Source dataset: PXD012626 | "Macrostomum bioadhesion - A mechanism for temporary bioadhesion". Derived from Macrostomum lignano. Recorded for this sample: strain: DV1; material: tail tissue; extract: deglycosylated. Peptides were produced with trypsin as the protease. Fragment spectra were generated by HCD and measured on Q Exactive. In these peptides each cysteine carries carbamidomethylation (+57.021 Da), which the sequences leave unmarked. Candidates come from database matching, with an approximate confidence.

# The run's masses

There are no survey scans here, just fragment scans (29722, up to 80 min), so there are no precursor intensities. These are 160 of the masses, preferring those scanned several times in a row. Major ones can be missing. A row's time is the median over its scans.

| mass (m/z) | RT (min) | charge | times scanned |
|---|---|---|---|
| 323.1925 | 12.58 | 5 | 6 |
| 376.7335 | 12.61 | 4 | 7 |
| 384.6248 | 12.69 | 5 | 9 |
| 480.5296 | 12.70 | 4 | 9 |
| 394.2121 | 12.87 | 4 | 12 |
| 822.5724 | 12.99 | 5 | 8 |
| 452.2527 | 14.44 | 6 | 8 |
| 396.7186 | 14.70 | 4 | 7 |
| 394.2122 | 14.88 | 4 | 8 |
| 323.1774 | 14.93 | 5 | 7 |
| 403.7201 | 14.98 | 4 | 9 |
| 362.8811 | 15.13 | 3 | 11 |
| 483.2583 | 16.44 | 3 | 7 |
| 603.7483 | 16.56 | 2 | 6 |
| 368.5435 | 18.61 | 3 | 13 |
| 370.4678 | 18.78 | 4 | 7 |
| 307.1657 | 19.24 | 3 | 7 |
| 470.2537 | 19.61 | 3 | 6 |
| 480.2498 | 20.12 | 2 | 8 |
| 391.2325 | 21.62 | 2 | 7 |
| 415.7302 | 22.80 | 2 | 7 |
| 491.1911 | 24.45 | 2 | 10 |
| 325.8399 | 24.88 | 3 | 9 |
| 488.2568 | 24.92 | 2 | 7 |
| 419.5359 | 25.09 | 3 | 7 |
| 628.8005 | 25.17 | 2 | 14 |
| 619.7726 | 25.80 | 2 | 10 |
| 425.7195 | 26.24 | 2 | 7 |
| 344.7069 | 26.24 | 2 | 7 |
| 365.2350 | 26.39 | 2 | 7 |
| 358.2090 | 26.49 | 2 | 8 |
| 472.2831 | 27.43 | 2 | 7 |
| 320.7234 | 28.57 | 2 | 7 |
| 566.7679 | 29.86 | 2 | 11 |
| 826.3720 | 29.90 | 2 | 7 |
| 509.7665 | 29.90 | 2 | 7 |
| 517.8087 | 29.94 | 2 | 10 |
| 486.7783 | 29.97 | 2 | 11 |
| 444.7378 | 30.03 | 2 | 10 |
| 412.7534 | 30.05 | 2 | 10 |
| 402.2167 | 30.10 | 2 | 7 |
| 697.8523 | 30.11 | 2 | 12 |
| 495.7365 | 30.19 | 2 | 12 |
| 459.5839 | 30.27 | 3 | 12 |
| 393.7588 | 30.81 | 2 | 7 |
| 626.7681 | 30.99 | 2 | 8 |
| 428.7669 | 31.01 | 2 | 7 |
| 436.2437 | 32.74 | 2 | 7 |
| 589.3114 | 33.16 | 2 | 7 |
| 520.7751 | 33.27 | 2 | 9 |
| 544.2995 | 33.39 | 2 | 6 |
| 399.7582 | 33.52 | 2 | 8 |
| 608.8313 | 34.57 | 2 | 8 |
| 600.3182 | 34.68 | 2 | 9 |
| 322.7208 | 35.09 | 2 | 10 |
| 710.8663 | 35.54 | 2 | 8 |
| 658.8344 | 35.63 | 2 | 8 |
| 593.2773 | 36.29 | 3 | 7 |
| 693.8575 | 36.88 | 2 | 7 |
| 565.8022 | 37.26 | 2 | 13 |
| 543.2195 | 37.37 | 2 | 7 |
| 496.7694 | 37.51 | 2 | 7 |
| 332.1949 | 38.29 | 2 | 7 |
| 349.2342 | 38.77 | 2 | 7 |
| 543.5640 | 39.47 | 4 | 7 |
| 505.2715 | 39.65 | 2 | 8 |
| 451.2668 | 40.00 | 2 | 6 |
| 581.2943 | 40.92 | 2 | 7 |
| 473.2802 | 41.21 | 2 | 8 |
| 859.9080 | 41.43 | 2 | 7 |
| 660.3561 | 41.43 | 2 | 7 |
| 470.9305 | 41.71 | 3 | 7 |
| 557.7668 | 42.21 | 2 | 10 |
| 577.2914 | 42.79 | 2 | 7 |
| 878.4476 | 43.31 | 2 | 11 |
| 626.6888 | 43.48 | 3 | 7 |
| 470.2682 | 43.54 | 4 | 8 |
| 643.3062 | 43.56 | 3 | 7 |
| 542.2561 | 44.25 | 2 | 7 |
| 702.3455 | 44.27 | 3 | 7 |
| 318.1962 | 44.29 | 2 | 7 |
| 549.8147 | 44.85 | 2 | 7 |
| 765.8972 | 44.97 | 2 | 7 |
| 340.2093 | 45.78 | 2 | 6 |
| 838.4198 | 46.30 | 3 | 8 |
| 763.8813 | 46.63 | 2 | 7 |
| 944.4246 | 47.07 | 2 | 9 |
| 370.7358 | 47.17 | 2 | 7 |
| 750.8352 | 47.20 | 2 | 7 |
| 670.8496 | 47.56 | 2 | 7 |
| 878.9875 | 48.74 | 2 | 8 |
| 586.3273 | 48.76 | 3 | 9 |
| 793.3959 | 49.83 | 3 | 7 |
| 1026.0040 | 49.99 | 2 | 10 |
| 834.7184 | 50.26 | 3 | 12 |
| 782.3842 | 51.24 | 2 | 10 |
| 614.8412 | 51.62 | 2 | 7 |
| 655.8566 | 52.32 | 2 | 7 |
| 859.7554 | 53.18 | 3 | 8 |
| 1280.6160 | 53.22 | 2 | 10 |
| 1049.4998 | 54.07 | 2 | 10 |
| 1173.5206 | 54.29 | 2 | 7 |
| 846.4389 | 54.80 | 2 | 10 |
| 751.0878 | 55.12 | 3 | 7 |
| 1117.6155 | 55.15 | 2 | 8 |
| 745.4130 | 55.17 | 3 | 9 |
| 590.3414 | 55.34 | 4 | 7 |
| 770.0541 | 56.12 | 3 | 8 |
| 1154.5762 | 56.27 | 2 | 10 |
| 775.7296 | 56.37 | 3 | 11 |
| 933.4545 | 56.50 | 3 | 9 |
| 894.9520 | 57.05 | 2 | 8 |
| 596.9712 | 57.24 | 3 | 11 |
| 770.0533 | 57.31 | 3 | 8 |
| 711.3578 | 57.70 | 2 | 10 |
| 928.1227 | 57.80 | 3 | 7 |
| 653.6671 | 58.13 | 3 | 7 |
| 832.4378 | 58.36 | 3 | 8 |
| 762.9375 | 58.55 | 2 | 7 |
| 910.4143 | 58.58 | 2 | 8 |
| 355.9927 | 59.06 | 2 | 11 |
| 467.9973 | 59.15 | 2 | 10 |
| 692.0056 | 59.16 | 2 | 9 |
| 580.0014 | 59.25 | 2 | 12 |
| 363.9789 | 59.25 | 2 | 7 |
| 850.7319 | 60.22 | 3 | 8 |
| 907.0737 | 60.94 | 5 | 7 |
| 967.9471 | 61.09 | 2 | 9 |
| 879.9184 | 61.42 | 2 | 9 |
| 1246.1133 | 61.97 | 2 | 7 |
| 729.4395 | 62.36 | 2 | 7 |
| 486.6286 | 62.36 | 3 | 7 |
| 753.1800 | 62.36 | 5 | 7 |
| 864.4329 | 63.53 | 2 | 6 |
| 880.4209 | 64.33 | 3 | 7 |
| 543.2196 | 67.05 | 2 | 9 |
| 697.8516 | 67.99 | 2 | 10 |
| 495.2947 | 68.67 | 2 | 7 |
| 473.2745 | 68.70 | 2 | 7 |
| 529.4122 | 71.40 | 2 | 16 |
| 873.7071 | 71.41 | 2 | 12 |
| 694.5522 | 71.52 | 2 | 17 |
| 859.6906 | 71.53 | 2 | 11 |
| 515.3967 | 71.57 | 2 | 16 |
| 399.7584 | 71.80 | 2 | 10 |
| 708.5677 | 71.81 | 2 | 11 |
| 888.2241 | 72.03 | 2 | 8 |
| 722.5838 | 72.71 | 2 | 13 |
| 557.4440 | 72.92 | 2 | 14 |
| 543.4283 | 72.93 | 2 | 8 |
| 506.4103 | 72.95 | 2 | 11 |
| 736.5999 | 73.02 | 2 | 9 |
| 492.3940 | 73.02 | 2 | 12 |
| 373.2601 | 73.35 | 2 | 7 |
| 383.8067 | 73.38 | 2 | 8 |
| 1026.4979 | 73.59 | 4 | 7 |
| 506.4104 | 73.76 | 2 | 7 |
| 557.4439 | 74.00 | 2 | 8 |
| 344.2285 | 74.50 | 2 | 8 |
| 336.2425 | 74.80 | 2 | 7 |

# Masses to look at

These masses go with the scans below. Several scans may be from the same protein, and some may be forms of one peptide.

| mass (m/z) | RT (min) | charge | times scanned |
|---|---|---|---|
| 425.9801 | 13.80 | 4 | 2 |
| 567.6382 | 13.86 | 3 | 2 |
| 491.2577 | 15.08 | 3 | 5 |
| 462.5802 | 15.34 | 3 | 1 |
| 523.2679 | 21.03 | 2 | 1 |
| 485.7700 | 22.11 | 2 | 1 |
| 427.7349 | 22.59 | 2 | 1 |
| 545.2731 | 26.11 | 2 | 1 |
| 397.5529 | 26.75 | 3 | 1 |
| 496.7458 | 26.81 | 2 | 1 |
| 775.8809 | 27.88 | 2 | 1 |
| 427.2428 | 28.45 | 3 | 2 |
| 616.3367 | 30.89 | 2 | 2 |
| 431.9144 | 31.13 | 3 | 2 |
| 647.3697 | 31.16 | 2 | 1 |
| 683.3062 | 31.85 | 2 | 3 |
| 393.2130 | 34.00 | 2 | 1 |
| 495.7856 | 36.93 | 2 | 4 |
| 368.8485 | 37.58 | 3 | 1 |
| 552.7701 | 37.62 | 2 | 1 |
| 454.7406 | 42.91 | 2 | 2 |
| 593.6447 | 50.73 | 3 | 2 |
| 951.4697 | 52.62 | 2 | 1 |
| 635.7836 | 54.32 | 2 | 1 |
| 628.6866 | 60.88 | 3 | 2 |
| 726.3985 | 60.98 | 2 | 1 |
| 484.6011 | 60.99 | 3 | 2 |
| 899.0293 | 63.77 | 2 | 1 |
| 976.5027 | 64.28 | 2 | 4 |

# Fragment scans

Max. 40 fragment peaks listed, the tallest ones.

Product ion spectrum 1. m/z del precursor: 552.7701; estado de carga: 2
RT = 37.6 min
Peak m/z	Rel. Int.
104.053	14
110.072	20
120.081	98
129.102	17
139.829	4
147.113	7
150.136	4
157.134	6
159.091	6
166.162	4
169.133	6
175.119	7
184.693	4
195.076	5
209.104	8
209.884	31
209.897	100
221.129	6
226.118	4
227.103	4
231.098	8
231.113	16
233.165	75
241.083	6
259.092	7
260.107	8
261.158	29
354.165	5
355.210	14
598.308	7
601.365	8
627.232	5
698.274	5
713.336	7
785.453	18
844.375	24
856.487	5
Matched peaks: 104.053 = immonium M; 110.072 = immonium H; 120.081 = immonium F; 129.102 = y1-18; 147.113 = y1; 159.091 = immonium W; 209.104 = internal HA; 233.165 = a2; 261.158 = b2; 355.210 = y3; 598.308 = y5; 713.336 = y6; 844.375 = y7
Proposed sequence: FIMDGWHAK
ID confidence: 99%
Competing matches: none in contention

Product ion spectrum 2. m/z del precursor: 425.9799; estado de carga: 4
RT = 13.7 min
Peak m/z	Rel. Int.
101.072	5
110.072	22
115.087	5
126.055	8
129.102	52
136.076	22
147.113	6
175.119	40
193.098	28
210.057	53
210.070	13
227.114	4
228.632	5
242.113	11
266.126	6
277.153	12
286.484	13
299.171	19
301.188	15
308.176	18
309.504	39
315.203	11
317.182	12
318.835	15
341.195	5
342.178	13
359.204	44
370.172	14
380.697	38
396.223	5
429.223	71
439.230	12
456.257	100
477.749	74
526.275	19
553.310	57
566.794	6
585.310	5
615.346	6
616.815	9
Matched peaks: 101.072 = immonium Q; 110.072 = immonium H; 175.119 = y1; 228.632 = y4^2; 266.126 = internal QH; 286.484 = b7^3; 318.835 = b8^3; 341.195 = y3-18; 342.178 = y3-17; 359.204 = y3; 380.697 = b6^2; 429.223 = b7^2; 439.230 = y4-17; 456.257 = y4; 477.749 = b8^2; 526.275 = b9^2; 553.310 = y5
Proposed sequence: TKQHHQPPPPPPPSR
ID confidence: 99%
Competing matches: none in contention

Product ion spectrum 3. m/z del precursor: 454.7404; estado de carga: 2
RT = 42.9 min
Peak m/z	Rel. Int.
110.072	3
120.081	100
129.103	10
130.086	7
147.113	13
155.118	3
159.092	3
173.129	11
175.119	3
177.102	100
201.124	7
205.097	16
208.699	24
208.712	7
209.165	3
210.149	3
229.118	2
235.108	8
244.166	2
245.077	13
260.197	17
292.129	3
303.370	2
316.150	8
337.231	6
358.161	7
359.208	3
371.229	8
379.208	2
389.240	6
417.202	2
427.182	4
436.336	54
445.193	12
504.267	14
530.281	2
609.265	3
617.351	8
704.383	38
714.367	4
Matched peaks: 120.081 = immonium F; 129.103 = y1-18; 130.086 = y1-17; 147.113 = y1; 173.129 = internal SL-28; 177.102 = a2; 201.124 = internal SL; 205.097 = b2; 229.118 = internal LD; 235.108 = internal FS; 245.077 = internal DE; 260.197 = y2; 292.129 = b3; 316.150 = internal SLD; 358.161 = internal LDE; 371.229 = y3-18; 389.240 = y3; 445.193 = internal SLDE; 504.267 = y4; 617.351 = y5; 704.383 = y6
Proposed sequence: GFSLDELK
ID confidence: 99%
Competing matches: none in contention

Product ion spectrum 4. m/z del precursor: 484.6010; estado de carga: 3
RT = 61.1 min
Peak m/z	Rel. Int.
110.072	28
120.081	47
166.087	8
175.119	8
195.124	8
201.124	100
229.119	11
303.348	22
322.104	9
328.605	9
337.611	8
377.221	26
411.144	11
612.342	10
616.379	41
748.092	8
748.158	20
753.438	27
Matched peaks: 110.072 = immonium H; 175.119 = y1; 201.124 = a2; 229.119 = b2; 377.221 = y7^2; 612.342 = y11^2; 616.379 = y6; 753.438 = y7
Proposed sequence: DLEDLLHGLGTLR
ID confidence: 90%
Competing matches: none in contention

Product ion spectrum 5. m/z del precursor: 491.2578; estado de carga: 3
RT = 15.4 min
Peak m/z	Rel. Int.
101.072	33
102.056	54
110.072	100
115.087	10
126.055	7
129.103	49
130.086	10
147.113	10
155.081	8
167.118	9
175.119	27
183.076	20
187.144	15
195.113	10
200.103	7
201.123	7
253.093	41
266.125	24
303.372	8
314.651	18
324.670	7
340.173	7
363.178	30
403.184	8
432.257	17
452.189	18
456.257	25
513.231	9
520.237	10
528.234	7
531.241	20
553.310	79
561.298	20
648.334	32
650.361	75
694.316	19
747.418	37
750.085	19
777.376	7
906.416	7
Against scan 2, the neutral mass is about 229.14 Da lighter. Shared peaks include that scan's y1, y4 and y5. Shifted by that mass, divided by the ion's charge: that scan's b7^2 to 314.651 (b5^2 here), b8^2 to 363.178 (b6^2 here).
Matched peaks: 101.072 = a1; 110.072 = immonium H; 167.118 = internal PP-28; 175.119 = y1; 195.113 = internal PP; 266.125 = b2; 314.651 = b5^2; 363.178 = b6^2; 403.184 = b3; 456.257 = y4; 513.231 = b4-18; 531.241 = b4; 553.310 = y5; 650.361 = y6; 747.418 = y7
Proposed sequence: QHHQPPPPPPPSR
ID confidence: 99%
Competing matches: none in contention

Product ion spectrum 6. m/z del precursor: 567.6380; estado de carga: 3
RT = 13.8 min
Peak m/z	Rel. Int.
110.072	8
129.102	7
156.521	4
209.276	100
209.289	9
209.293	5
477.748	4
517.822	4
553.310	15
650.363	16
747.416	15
Compared with scan 5, the neutral mass is about 229.14 Da heavier. The peaks in common include scan 5's y5, y6 and y7. Moved by the same mass, divided by the ion's charge: that scan's b6^2 to 477.748 (b8^2 here).
Matched peaks: 110.072 = immonium H; 477.748 = b8^2; 553.310 = y5; 650.363 = y6; 747.416 = y7
Proposed sequence: TKQHHQPPPPPPPSR
ID confidence: 60%
Competing matches: none in contention

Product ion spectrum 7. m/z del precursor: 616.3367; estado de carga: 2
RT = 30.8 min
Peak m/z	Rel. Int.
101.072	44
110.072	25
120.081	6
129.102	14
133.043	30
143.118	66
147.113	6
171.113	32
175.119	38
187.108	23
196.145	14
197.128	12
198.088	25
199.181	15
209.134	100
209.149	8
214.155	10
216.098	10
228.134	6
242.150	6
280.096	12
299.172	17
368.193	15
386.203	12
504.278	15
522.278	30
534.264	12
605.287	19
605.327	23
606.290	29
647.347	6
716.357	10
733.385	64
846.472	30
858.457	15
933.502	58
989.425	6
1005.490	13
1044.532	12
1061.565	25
Matched peaks: 101.072 = immonium Q; 143.118 = a2; 171.113 = b2; 175.119 = y1; 198.088 = internal QS-18; 214.155 = internal IQ-28; 216.098 = internal QS; 228.134 = internal VQ; 242.150 = internal IQ; 299.172 = b3; 368.193 = b4-18; 386.203 = b4; 504.278 = y4; 522.278 = y9-18^2; 605.327 = y5; 716.357 = y6-17; 733.385 = y6; 846.472 = y7; 933.502 = y8; 1044.532 = y9-17; 1061.565 = y9
Proposed sequence: AVQSIQTSLER
ID confidence: 99%
Competing matches: none in contention

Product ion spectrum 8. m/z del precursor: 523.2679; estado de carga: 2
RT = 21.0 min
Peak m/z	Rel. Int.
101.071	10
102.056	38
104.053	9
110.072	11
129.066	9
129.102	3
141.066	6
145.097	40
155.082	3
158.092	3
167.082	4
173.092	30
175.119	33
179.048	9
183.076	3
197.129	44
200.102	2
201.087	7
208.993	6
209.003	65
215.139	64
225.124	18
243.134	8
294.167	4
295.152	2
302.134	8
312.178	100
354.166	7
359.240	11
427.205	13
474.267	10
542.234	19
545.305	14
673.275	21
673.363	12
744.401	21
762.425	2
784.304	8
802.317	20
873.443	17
Matched peaks: 101.071 = immonium Q; 102.056 = immonium E; 145.097 = a2; 155.082 = b2-18; 158.092 = y1-17; 173.092 = b2; 175.119 = y1; 302.134 = b3; 359.240 = y3; 474.267 = y4; 545.305 = y5; 673.363 = y6; 744.401 = y7; 873.443 = y8
Proposed sequence: TAEAQADLAR
ID confidence: 99%
Competing matches: none in contention

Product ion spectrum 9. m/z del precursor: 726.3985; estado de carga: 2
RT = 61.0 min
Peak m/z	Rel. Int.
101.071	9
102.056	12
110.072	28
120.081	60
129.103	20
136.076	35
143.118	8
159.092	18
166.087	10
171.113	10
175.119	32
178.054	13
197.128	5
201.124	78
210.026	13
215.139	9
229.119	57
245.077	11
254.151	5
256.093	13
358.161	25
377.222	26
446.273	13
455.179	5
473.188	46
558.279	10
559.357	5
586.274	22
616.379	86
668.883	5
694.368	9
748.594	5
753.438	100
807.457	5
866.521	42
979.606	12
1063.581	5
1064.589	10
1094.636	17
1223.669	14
The same neutral mass as scan 4, at another charge and at about the same time. Recurring here: that scan's b2, y1, y6, y7 and y7^2.
Matched peaks: 102.056 = immonium E; 110.072 = immonium H; 143.118 = internal GL-28; 171.113 = internal GL; 175.119 = y1; 197.128 = internal TL-18; 201.124 = a2; 215.139 = internal TL; 229.119 = b2; 245.077 = internal ED; 358.161 = b3; 377.222 = y7^2; 446.273 = y4; 455.179 = b4-18; 473.188 = b4; 558.279 = a5; 559.357 = y5; 586.274 = b5; 616.379 = y6; 668.883 = y12^2; 753.438 = y7; 866.521 = y8; 979.606 = y9; 1094.636 = y10; 1223.669 = y11
Proposed sequence: DLEDLLHGLGTLR
ID confidence: 99%
Competing matches: none in contention

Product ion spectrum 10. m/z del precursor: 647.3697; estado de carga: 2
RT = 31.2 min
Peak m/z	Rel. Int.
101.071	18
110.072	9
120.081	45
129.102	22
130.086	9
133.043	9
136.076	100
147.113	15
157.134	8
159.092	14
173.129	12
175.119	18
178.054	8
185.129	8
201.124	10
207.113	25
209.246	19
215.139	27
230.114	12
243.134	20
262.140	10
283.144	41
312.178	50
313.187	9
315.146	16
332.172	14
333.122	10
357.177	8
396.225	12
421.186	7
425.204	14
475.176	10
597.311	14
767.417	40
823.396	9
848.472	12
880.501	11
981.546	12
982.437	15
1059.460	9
Matched peaks: 101.071 = immonium Q; 110.072 = immonium H; 157.134 = a2; 175.119 = y1; 185.129 = b2; 312.178 = y2; 313.187 = b3; 396.225 = b4-18; 597.311 = y5; 767.417 = y7; 880.501 = y8; 981.546 = y9
Proposed sequence: LAQTIGIAVDHR
ID confidence: 99%
Competing matches: none in contention

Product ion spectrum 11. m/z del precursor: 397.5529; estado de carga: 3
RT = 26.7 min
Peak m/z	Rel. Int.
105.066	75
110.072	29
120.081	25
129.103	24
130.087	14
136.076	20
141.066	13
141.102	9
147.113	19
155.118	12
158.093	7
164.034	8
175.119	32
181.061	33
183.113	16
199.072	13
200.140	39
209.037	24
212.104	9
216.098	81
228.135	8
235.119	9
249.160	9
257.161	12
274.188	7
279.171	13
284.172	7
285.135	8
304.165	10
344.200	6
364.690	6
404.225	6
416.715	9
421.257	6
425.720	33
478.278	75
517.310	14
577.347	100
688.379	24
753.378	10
Matched peaks: 110.072 = immonium H; 120.081 = immonium F; 129.103 = y1-18; 130.087 = y1-17; 147.113 = y1; 200.140 = a2; 228.135 = b2; 284.172 = y2; 425.720 = y7^2; 753.378 = y6
Proposed sequence: NIIPNAHFHK
ID confidence: 99%
Competing matches: none in contention

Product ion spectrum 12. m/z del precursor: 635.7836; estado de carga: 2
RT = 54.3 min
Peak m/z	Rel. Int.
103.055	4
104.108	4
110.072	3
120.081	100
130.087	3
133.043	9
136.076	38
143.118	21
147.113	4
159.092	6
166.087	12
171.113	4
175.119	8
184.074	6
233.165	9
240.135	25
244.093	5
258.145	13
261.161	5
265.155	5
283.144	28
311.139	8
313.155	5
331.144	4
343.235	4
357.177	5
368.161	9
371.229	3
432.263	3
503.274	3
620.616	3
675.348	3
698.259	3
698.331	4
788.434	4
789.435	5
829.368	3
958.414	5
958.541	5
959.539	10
Matched peaks: none made
Proposed sequence: no reliable match
Part of the spectrum fits: FYGIIDQWVK, charge 2, m/z 634.84; its peaks: 147.113 = y1; 311.139 = b2; 368.161 = b3; 432.263 = y3; 675.348 = y5; 788.434 = y6; 958.541 = y8

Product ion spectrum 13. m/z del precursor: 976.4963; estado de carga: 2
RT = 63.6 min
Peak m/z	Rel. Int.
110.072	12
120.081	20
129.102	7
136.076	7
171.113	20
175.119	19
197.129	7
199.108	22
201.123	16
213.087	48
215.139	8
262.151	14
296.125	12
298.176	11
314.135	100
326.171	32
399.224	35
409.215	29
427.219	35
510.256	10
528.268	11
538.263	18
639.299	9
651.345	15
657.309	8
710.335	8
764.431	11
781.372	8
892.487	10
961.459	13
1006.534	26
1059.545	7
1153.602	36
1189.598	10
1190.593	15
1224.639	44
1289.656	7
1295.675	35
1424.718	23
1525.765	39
Matched peaks: 120.081 = immonium F; 171.113 = a2; 175.119 = y1; 197.129 = internal IT-18; 199.108 = b2; 213.087 = internal PD; 215.139 = internal IT; 262.151 = y2; 296.125 = b3-18; 314.135 = b3; 326.171 = internal PDI; 399.224 = a4; 409.215 = y3; 427.219 = b4; 510.256 = b5-18; 528.268 = b5; 538.263 = y4; 639.299 = b6-18; 651.345 = y5; 657.309 = b6; 710.335 = b7-18; 764.431 = y6; 781.372 = b8-18; 892.487 = y7; 1006.534 = y8; 1153.602 = y9; 1224.639 = y10; 1295.675 = y11; 1424.718 = y12; 1525.765 = y13
Proposed sequence: TPDITEAAFNQLLEFSR
ID confidence: 99%
Competing matches: none in contention

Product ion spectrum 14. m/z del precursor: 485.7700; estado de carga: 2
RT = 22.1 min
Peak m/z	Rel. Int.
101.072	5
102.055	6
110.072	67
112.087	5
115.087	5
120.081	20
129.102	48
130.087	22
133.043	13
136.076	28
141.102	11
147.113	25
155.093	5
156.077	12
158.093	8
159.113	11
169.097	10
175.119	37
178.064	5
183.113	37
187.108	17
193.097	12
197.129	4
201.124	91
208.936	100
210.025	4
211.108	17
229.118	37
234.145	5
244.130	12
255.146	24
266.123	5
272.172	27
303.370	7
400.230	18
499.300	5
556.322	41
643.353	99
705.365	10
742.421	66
Matched peaks: 101.072 = immonium Q; 102.055 = a1; 112.087 = immonium R-17; 158.093 = y1-17; 159.113 = internal VS-28; 169.097 = internal VS-18; 175.119 = y1; 187.108 = internal VS; 201.124 = a2; 211.108 = b2-18; 229.118 = b2; 244.130 = internal VSG; 255.146 = y2-17; 272.172 = y2; 400.230 = y3; 499.300 = y4; 556.322 = y5; 643.353 = y6; 742.421 = y7
Proposed sequence: EVVSGVQPR
ID confidence: 99%
Competing matches: none in contention

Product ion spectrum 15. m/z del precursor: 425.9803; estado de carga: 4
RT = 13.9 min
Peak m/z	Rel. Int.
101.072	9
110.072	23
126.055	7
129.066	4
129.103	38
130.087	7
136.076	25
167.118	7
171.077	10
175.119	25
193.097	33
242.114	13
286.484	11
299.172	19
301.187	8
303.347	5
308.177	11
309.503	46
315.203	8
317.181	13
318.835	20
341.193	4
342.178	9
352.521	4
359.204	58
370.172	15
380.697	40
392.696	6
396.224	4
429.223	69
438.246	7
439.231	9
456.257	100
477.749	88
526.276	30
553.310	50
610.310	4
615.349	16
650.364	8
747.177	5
Same precursor as scan 2 and at about the same time. Shared peaks include that scan's b7^3, b8^2, b8^3, b9^2, y1, y3, y4 and y5.
Matched peaks: 101.072 = immonium Q; 110.072 = immonium H; 175.119 = y1; 286.484 = b7^3; 318.835 = b8^3; 341.193 = y3-18; 342.178 = y3-17; 359.204 = y3; 380.697 = b6^2; 429.223 = b7^2; 438.246 = y4-18; 439.231 = y4-17; 456.257 = y4; 477.749 = b8^2; 526.276 = b9^2; 553.310 = y5; 650.364 = y6
Proposed sequence: TKQHHQPPPPPPPSR
ID confidence: 98%
Competing matches: none in contention

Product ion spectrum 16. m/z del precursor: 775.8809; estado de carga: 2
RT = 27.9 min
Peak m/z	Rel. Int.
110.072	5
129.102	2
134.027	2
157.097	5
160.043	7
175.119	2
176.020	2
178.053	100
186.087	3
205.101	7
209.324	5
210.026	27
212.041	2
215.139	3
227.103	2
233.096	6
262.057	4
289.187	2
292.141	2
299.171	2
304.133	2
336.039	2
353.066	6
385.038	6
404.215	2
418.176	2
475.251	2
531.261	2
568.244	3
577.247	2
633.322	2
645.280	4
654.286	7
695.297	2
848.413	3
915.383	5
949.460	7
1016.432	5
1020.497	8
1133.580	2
Matched peaks: 129.102 = y1-18; 205.101 = a2; 233.096 = b2; 289.187 = y3; 304.133 = b3; 404.215 = y4; 418.176 = b4; 475.251 = y5; 531.261 = b5; 633.322 = y7; 848.413 = y9; 949.460 = y10; 1020.497 = y11; 1133.580 = y12
Proposed sequence: TMANLATSQSAADAAK
ID confidence: 99%
Competing matches: none in contention

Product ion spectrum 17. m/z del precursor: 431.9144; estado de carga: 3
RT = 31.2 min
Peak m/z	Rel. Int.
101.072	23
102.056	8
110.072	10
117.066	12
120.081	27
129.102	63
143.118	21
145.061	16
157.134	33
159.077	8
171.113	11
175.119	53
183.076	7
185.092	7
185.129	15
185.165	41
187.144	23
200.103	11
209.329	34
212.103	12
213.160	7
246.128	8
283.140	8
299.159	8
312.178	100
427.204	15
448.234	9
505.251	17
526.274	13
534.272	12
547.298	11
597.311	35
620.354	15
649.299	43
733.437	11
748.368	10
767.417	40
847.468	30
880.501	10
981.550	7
The same neutral mass as scan 10, at another charge and at about the same time. The peaks in common include scan 10's b2, y1, y2, y5, y7, y8 and y9.
Matched peaks: 101.072 = immonium Q; 110.072 = immonium H; 143.118 = internal IG-28; 157.134 = a2; 171.113 = internal IG; 175.119 = y1; 185.129 = b2; 200.103 = internal AQ; 299.159 = y5^2; 312.178 = y2; 427.204 = y3; 526.274 = y4; 597.311 = y5; 767.417 = y7; 880.501 = y8; 981.550 = y9
Proposed sequence: LAQTIGIAVDHR
ID confidence: 99%
Competing matches: none in contention

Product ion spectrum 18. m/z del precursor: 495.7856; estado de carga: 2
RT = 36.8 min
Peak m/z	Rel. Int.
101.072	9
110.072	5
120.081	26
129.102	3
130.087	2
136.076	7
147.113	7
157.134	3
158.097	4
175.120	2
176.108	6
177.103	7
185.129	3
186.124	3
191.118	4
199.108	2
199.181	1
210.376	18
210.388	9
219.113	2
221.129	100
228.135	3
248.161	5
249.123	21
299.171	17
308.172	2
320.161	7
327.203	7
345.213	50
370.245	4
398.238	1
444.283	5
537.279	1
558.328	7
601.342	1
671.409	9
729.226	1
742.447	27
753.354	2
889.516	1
Matched peaks: none made
Proposed sequence: unidentified

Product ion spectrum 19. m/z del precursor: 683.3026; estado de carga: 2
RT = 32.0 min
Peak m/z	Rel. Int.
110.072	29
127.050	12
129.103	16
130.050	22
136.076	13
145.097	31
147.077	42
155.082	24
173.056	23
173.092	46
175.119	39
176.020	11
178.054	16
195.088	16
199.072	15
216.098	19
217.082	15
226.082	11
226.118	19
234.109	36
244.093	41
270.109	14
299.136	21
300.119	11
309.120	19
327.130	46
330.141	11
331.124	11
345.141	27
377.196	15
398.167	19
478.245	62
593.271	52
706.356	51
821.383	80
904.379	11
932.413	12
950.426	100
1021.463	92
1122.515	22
Matched peaks: 145.097 = internal AT-28; 155.082 = internal AT-18; 173.056 = b2; 173.092 = internal AT; 175.119 = y1; 199.072 = internal DT-18; 216.098 = a3; 217.082 = internal DT; 226.082 = b3-18; 244.093 = b3; 327.130 = b4-18; 345.141 = b4; 377.196 = y3; 398.167 = b5-18; 478.245 = y4; 593.271 = y5; 706.356 = y6; 821.383 = y7; 932.413 = y8-18; 950.426 = y8; 1021.463 = y9; 1122.515 = y10
Proposed sequence: GDATAEDIDTAMR
ID confidence: 99%
Competing matches: none in contention

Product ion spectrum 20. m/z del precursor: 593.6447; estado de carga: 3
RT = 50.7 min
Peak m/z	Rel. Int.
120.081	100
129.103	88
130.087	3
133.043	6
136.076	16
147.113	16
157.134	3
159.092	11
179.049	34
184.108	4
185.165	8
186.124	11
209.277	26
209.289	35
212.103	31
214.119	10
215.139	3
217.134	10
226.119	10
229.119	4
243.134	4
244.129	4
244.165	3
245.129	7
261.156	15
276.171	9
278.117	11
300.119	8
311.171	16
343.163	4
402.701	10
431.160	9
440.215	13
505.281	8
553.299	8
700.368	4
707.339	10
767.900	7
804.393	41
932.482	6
Matched peaks: 120.081 = immonium F; 129.103 = y1-18; 130.087 = y1-17; 147.113 = y1; 217.134 = a2; 244.129 = y2-17; 245.129 = b2; 261.156 = y2; 300.119 = internal PSD; 311.171 = internal PNV; 343.163 = internal NVE; 402.701 = y7^2; 431.160 = internal PSDM; 440.215 = internal PNVE; 505.281 = y4; 553.299 = internal PNVEL; 700.368 = b6; 707.339 = y6; 767.900 = y13^2; 804.393 = y7; 932.482 = y8
Proposed sequence: FPNVELFKPSDMLNK
ID confidence: 99%
Competing matches: none in contention

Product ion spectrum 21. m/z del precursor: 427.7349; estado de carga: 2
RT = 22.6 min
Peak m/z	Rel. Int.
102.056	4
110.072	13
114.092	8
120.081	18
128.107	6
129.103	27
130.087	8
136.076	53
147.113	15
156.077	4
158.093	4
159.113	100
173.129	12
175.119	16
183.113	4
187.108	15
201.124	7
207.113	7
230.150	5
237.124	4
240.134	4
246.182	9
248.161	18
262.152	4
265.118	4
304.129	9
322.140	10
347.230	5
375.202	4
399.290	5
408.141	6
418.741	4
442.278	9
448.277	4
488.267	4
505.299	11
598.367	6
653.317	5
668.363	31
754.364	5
Matched peaks: 129.103 = y1-18; 130.087 = y1-17; 136.076 = immonium Y; 147.113 = y1; 159.113 = a2; 173.129 = internal TV-28; 183.113 = internal TV-18; 187.108 = b2; 201.124 = internal TV; 230.150 = y2-18; 248.161 = y2; 304.129 = internal YGT-18; 322.140 = internal YGT; 347.230 = y3; 448.277 = y4; 505.299 = y5; 668.363 = y6
Proposed sequence: SVYGTVTK
ID confidence: 98%
Competing matches: none in contention

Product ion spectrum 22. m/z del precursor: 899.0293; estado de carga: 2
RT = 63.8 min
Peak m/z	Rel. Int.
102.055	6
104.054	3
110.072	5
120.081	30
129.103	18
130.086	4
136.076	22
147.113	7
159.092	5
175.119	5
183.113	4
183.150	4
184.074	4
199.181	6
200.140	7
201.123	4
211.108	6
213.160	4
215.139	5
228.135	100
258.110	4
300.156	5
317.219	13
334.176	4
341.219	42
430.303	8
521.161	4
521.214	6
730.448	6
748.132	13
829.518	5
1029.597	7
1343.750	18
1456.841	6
Matched peaks: 102.055 = immonium E; 129.103 = y1-18; 130.086 = y1-17; 147.113 = y1; 183.113 = internal IS-18; 200.140 = a2; 201.123 = internal IS; 211.108 = b2-17; 213.160 = internal VI; 228.135 = b2; 300.156 = internal EAV; 317.219 = y3; 341.219 = b3; 430.303 = y4; 730.448 = y7; 829.518 = y8; 1029.597 = y10; 1343.750 = y13; 1456.841 = y14
Proposed sequence: LNIISNLEAVNSVIGIK
ID confidence: 99%
Competing matches: none in contention

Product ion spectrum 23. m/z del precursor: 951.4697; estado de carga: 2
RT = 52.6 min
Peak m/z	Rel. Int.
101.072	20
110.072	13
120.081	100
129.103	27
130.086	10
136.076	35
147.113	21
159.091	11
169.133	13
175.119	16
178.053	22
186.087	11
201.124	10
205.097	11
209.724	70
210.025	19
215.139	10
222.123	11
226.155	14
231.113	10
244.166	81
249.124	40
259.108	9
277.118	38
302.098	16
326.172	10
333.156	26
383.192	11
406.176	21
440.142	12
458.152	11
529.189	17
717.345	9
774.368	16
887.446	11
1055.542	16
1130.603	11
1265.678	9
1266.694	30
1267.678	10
Matched peaks: none made
Proposed sequence: none found

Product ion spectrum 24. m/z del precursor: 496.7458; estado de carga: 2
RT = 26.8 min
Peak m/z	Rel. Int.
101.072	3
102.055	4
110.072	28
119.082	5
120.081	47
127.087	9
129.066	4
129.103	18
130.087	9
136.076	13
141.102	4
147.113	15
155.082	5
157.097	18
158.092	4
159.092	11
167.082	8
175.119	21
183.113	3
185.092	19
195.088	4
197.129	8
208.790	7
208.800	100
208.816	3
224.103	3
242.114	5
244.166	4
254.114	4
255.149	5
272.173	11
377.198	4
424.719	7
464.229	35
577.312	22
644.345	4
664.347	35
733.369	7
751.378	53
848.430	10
Matched peaks: 158.092 = y1-17; 175.119 = y1; 224.103 = b3-18; 242.114 = b3; 377.198 = y3; 424.719 = y8^2; 464.229 = y4; 577.312 = y5; 664.347 = y6; 733.369 = y7-18; 751.378 = y7; 848.430 = y8
Proposed sequence: SGPSSLSAMR
ID confidence: 99%
Competing matches: none in contention

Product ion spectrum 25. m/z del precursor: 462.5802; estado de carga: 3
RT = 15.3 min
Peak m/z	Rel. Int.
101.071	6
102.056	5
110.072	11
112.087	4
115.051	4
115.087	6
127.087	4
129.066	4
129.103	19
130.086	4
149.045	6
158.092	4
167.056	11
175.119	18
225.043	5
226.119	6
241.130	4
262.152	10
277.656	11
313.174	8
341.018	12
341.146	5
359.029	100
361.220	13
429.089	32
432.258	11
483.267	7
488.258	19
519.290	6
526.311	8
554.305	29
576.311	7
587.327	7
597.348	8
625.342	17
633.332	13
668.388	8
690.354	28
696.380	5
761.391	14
Matched peaks: 101.071 = immonium Q; 112.087 = immonium R-17; 115.051 = internal GG; 129.066 = internal AG; 158.092 = y1-17; 175.119 = y1; 226.119 = internal PQ; 241.130 = b2-17; 262.152 = y2; 277.656 = b5^2; 313.174 = b6^2; 361.220 = y3; 432.258 = y4; 483.267 = b4; 519.290 = y5; 526.311 = a5; 554.305 = b5; 576.311 = y6; 597.348 = a6; 625.342 = b6; 633.332 = y7; 668.388 = a7; 690.354 = y8; 696.380 = b7; 761.391 = y9
Proposed sequence: TRPQAAAGGGSAVSR
ID confidence: 99%
Competing matches: none in contention

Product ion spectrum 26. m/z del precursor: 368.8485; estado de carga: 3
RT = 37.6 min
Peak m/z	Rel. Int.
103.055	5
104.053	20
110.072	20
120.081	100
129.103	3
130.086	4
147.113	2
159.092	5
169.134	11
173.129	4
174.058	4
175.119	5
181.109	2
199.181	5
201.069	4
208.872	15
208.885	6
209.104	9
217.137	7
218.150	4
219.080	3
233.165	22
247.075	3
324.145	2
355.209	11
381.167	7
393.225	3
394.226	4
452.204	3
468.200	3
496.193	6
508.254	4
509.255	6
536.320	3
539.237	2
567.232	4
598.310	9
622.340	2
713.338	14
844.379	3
The same neutral mass as scan 1, at another charge and at about the same time. The peaks in common include scan 1's y1, y3, y5, y6 and y7.
Matched peaks: 104.053 = immonium M; 110.072 = immonium H; 120.081 = immonium F; 129.103 = y1-18; 130.086 = y1-17; 147.113 = y1; 159.092 = immonium W; 181.109 = internal HA-28; 209.104 = internal HA; 218.150 = y2; 219.080 = internal MD-28; 233.165 = a2; 247.075 = internal MD; 324.145 = internal WH; 355.209 = y3; 381.167 = internal GWH; 452.204 = internal GWHA; 496.193 = internal DGWH; 598.310 = y5; 713.338 = y6; 844.379 = y7
Proposed sequence: FIMDGWHAK
ID confidence: 99%
Competing matches: none in contention

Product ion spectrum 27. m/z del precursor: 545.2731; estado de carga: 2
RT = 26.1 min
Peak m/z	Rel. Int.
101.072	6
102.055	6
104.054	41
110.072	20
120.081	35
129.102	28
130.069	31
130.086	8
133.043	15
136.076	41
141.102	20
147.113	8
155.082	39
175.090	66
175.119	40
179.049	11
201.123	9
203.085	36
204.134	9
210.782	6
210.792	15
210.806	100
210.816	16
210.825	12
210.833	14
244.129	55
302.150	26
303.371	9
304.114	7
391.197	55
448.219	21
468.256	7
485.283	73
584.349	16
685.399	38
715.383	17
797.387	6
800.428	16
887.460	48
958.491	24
Matched peaks: 104.054 = immonium M; 175.090 = a2; 175.119 = y1; 203.085 = b2; 304.114 = internal SDT; 468.256 = y4-17; 485.283 = y4; 584.349 = y5; 685.399 = y6; 800.428 = y7; 887.460 = y8; 958.491 = y9
Proposed sequence: MASDTVPNVR
ID confidence: 99%
Competing matches: none in contention

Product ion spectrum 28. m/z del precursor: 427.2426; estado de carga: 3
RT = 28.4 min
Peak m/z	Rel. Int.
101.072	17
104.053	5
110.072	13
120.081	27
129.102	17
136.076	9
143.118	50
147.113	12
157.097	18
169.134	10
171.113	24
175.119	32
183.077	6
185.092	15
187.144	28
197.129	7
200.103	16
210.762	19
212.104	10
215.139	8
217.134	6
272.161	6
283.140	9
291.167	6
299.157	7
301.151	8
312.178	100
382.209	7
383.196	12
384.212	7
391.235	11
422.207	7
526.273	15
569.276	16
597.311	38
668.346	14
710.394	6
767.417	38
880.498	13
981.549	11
Matched peaks: 101.072 = immonium Q; 110.072 = immonium H; 143.118 = a2; 171.113 = b2; 175.119 = y1; 187.144 = internal TI-28; 197.129 = internal TI-18; 200.103 = internal AQ; 215.139 = internal TI; 272.161 = internal TIG; 283.140 = internal AQT-18; 299.157 = y5^2; 301.151 = internal AQT; 312.178 = y2; 382.209 = b4-18; 383.196 = b4-17; 384.212 = y7^2; 526.273 = y4; 597.311 = y5; 710.394 = y6; 767.417 = y7; 880.498 = y8; 981.549 = y9
Proposed sequence: VAQTIGIAVDHR
ID confidence: 99%
Competing matches: none in contention

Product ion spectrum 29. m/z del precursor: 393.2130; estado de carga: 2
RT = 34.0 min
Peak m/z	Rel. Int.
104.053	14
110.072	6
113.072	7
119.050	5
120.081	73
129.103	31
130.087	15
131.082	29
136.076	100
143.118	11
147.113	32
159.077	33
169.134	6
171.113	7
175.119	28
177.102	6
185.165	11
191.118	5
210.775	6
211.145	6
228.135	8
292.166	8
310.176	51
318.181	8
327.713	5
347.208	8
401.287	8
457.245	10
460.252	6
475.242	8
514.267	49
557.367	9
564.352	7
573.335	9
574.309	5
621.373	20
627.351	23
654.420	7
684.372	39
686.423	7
Matched peaks: 120.081 = immonium F; 129.103 = y1-18; 130.087 = y1-17; 131.082 = a2; 136.076 = immonium Y; 143.118 = internal GL-28; 147.113 = y1; 159.077 = b2; 171.113 = internal GL; 228.135 = internal GLG; 292.166 = y2-18; 310.176 = y2; 318.181 = internal LGF; 457.245 = y3; 514.267 = y4; 627.351 = y5; 684.372 = y6
Proposed sequence: TGLGFYK
ID confidence: 99%
Competing matches: none in contention

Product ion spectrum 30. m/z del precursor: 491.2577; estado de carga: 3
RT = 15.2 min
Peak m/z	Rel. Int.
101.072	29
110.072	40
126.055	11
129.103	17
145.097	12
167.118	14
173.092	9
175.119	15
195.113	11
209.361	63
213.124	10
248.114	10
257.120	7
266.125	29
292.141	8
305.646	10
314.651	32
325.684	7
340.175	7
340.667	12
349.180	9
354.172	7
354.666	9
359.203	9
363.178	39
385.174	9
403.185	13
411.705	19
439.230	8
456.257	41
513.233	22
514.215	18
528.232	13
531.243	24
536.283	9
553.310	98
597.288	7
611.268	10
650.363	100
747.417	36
The same precursor as scan 5 and at about the same time. Recurring here: that scan's b4, b5^2, b6^2, y1, y4, y5, y6 and y7.
Matched peaks: 101.072 = a1; 110.072 = immonium H; 167.118 = internal PP-28; 175.119 = y1; 195.113 = internal PP; 248.114 = b2-18; 257.120 = b4-18^2; 266.125 = b2; 305.646 = b5-18^2; 314.651 = b5^2; 325.684 = y6^2; 354.172 = b6-18^2; 354.666 = b6-17^2; 359.203 = y3; 363.178 = b6^2; 385.174 = b3-18; 403.185 = b3; 411.705 = b7^2; 439.230 = y4-17; 456.257 = y4; 513.233 = b4-18; 514.215 = b4-17; 531.243 = b4; 536.283 = y5-17; 553.310 = y5; 611.268 = b5-17; 650.363 = y6; 747.417 = y7
Proposed sequence: QHHQPPPPPPPSR
ID confidence: 99%
Competing matches: none in contention

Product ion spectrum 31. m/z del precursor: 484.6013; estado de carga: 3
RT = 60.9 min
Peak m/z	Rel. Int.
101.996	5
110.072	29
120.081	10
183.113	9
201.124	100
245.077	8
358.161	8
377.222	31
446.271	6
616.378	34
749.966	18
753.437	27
Same neutral mass as scan 9, in a different charge state and at about the same time. The peaks in common include scan 9's b3, y4, y6, y7 and y7^2.
Matched peaks: 110.072 = immonium H; 201.124 = a2; 245.077 = internal ED; 358.161 = b3; 377.222 = y7^2; 446.271 = y4; 616.378 = y6; 753.437 = y7
Proposed sequence: DLEDLLHGLGTLR
ID confidence: 90%
Competing matches: none in contention

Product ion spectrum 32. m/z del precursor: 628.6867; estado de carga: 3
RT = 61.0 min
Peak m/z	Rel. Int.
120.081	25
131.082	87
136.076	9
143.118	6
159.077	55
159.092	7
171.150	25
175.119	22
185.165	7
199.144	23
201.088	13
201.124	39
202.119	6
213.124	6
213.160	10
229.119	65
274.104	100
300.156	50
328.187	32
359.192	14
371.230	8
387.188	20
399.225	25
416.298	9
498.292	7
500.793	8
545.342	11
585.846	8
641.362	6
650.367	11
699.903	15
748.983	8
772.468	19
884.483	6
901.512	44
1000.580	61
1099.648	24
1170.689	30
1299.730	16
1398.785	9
Matched peaks: 131.082 = a2; 159.077 = b2; 171.150 = internal VV-28; 175.119 = y1; 185.165 = internal LV-28; 199.144 = internal VV; 201.088 = internal EA; 201.124 = internal DL-28; 213.160 = internal LV; 229.119 = internal DL; 274.104 = b3; 300.156 = internal ADL; 328.187 = internal DLV; 359.192 = a4; 371.230 = internal ELK; 387.188 = b4; 399.225 = internal ADLV; 416.298 = y3; 500.793 = y8^2; 545.342 = y4; 585.846 = y10^2; 641.362 = y11-18^2; 650.367 = y11^2; 699.903 = y12^2; 772.468 = y6; 901.512 = y7; 1000.580 = y8; 1099.648 = y9; 1170.689 = y10; 1299.730 = y11; 1398.785 = y12
Proposed sequence: SADLVVEAVVENLELKR
ID confidence: 99%
Competing matches: none in contention

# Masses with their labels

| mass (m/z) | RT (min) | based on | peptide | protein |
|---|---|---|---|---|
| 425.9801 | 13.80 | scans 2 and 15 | TKQHHQPPPPPPPSR | SAP domain-containing protein (A0A267H987) |
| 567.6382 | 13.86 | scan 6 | TKQHHQPPPPPPPSR (uncertain) | SAP domain-containing protein (A0A267H987), if the peptide is right |
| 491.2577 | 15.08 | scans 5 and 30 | QHHQPPPPPPPSR | SAP domain-containing protein (A0A267H987) |
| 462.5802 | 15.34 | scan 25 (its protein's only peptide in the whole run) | TRPQAAAGGGSAVSR | Rho-GAP domain-containing protein (A0A1I8I667) (rests on one peptide) |
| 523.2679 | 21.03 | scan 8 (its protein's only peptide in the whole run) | TAEAQADLAR | C3H1-type domain-containing protein (A0A1I8I188) (rests on one peptide) |
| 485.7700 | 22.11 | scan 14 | EVVSGVQPR | SAP domain-containing protein (A0A267H987) |
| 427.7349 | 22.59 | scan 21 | SVYGTVTK | SAP domain-containing protein (A0A267H987) |
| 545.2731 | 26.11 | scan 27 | MASDTVPNVR | TOG domain-containing protein (A0A1I8H4X3) |
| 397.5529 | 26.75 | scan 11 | NIIPNAHFHK | 60S ribosomal protein L13 (A0A267GDA5) |
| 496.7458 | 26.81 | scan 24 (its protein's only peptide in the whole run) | SGPSSLSAMR | Profilin (A0A267F9E1) (rests on one peptide) |
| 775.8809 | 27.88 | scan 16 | TMANLATSQSAADAAK | 3-hydroxyacyl-CoA dehydrogenase (A0A267GF02) |
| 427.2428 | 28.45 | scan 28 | VAQTIGIAVDHR | 60S ribosomal protein L13 (A0A267GDA5) |
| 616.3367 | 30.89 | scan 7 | AVQSIQTSLER | 3-hydroxyacyl-CoA dehydrogenase (A0A267GF02) |
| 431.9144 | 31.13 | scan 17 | LAQTIGIAVDHR | a variant or close relative of 60S ribosomal protein L13 (A0A267GDA5) |
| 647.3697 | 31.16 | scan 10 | LAQTIGIAVDHR | a variant or close relative of 60S ribosomal protein L13 (A0A267GDA5) |
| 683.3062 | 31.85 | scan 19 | GDATAEDIDTAMR | 3-hydroxyacyl-CoA dehydrogenase (A0A267GF02) |
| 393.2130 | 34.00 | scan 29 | TGLGFYK | 3-hydroxyacyl-CoA dehydrogenase (A0A267GF02) |
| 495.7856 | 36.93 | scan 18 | no label | - |
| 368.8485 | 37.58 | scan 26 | FIMDGWHAK | 3-hydroxyacyl-CoA dehydrogenase (A0A267GF02) |
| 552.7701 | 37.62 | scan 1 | FIMDGWHAK | 3-hydroxyacyl-CoA dehydrogenase (A0A267GF02) |
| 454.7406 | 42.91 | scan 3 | GFSLDELK | 60S ribosomal protein L13 (A0A267GDA5) |
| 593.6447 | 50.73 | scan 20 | FPNVELFKPSDMLNK | 3-hydroxyacyl-CoA dehydrogenase (A0A267GF02) |
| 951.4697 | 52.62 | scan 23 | no label | - |
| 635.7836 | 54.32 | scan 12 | no label | - |
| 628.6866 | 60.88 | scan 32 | SADLVVEAVVENLELKR | 3-hydroxyacyl-CoA dehydrogenase (A0A267GF02) |
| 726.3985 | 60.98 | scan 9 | DLEDLLHGLGTLR | SAP domain-containing protein (A0A267H987) |
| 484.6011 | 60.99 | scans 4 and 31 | DLEDLLHGLGTLR | SAP domain-containing protein (A0A267H987) |
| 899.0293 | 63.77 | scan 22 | LNIISNLEAVNSVIGIK | TOG domain-containing protein (A0A1I8H4X3) |
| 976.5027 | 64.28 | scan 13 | TPDITEAAFNQLLEFSR | 3-hydroxyacyl-CoA dehydrogenase (A0A267GF02) |

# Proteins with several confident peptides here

- Scans 1, 7, 13, 16, 19, 20, 26, 29 and 32: 8 peptides of 3-hydroxyacyl-CoA dehydrogenase (BOX15_Mlig028036g2, A0A267GF02). These scans cover residues 62-72, 92-124, 183-199, 234-246, 269-292 and 303-309 of its 317 residues.
- Scans 2, 4, 5, 9, 14, 15, 21, 30 and 31: 5 peptides of SAP domain-containing protein (BOX15_Mlig019578g1, A0A267H987). These scans cover residues 19-26, 43-51, 79-93 and 738-750 of its 955 residues. Scan 6 may belong here too.
- Scans 3, 10, 11, 17 and 28: 4 peptides of 60S ribosomal protein L13 (BOX15_Mlig018539g2, A0A267GDA5) or of its close relatives.
- Scans 22 and 27: 2 peptides of TOG domain-containing protein (A0A1I8H4X3). These scans cover residues 677-693 and 823-832 of its 885 residues.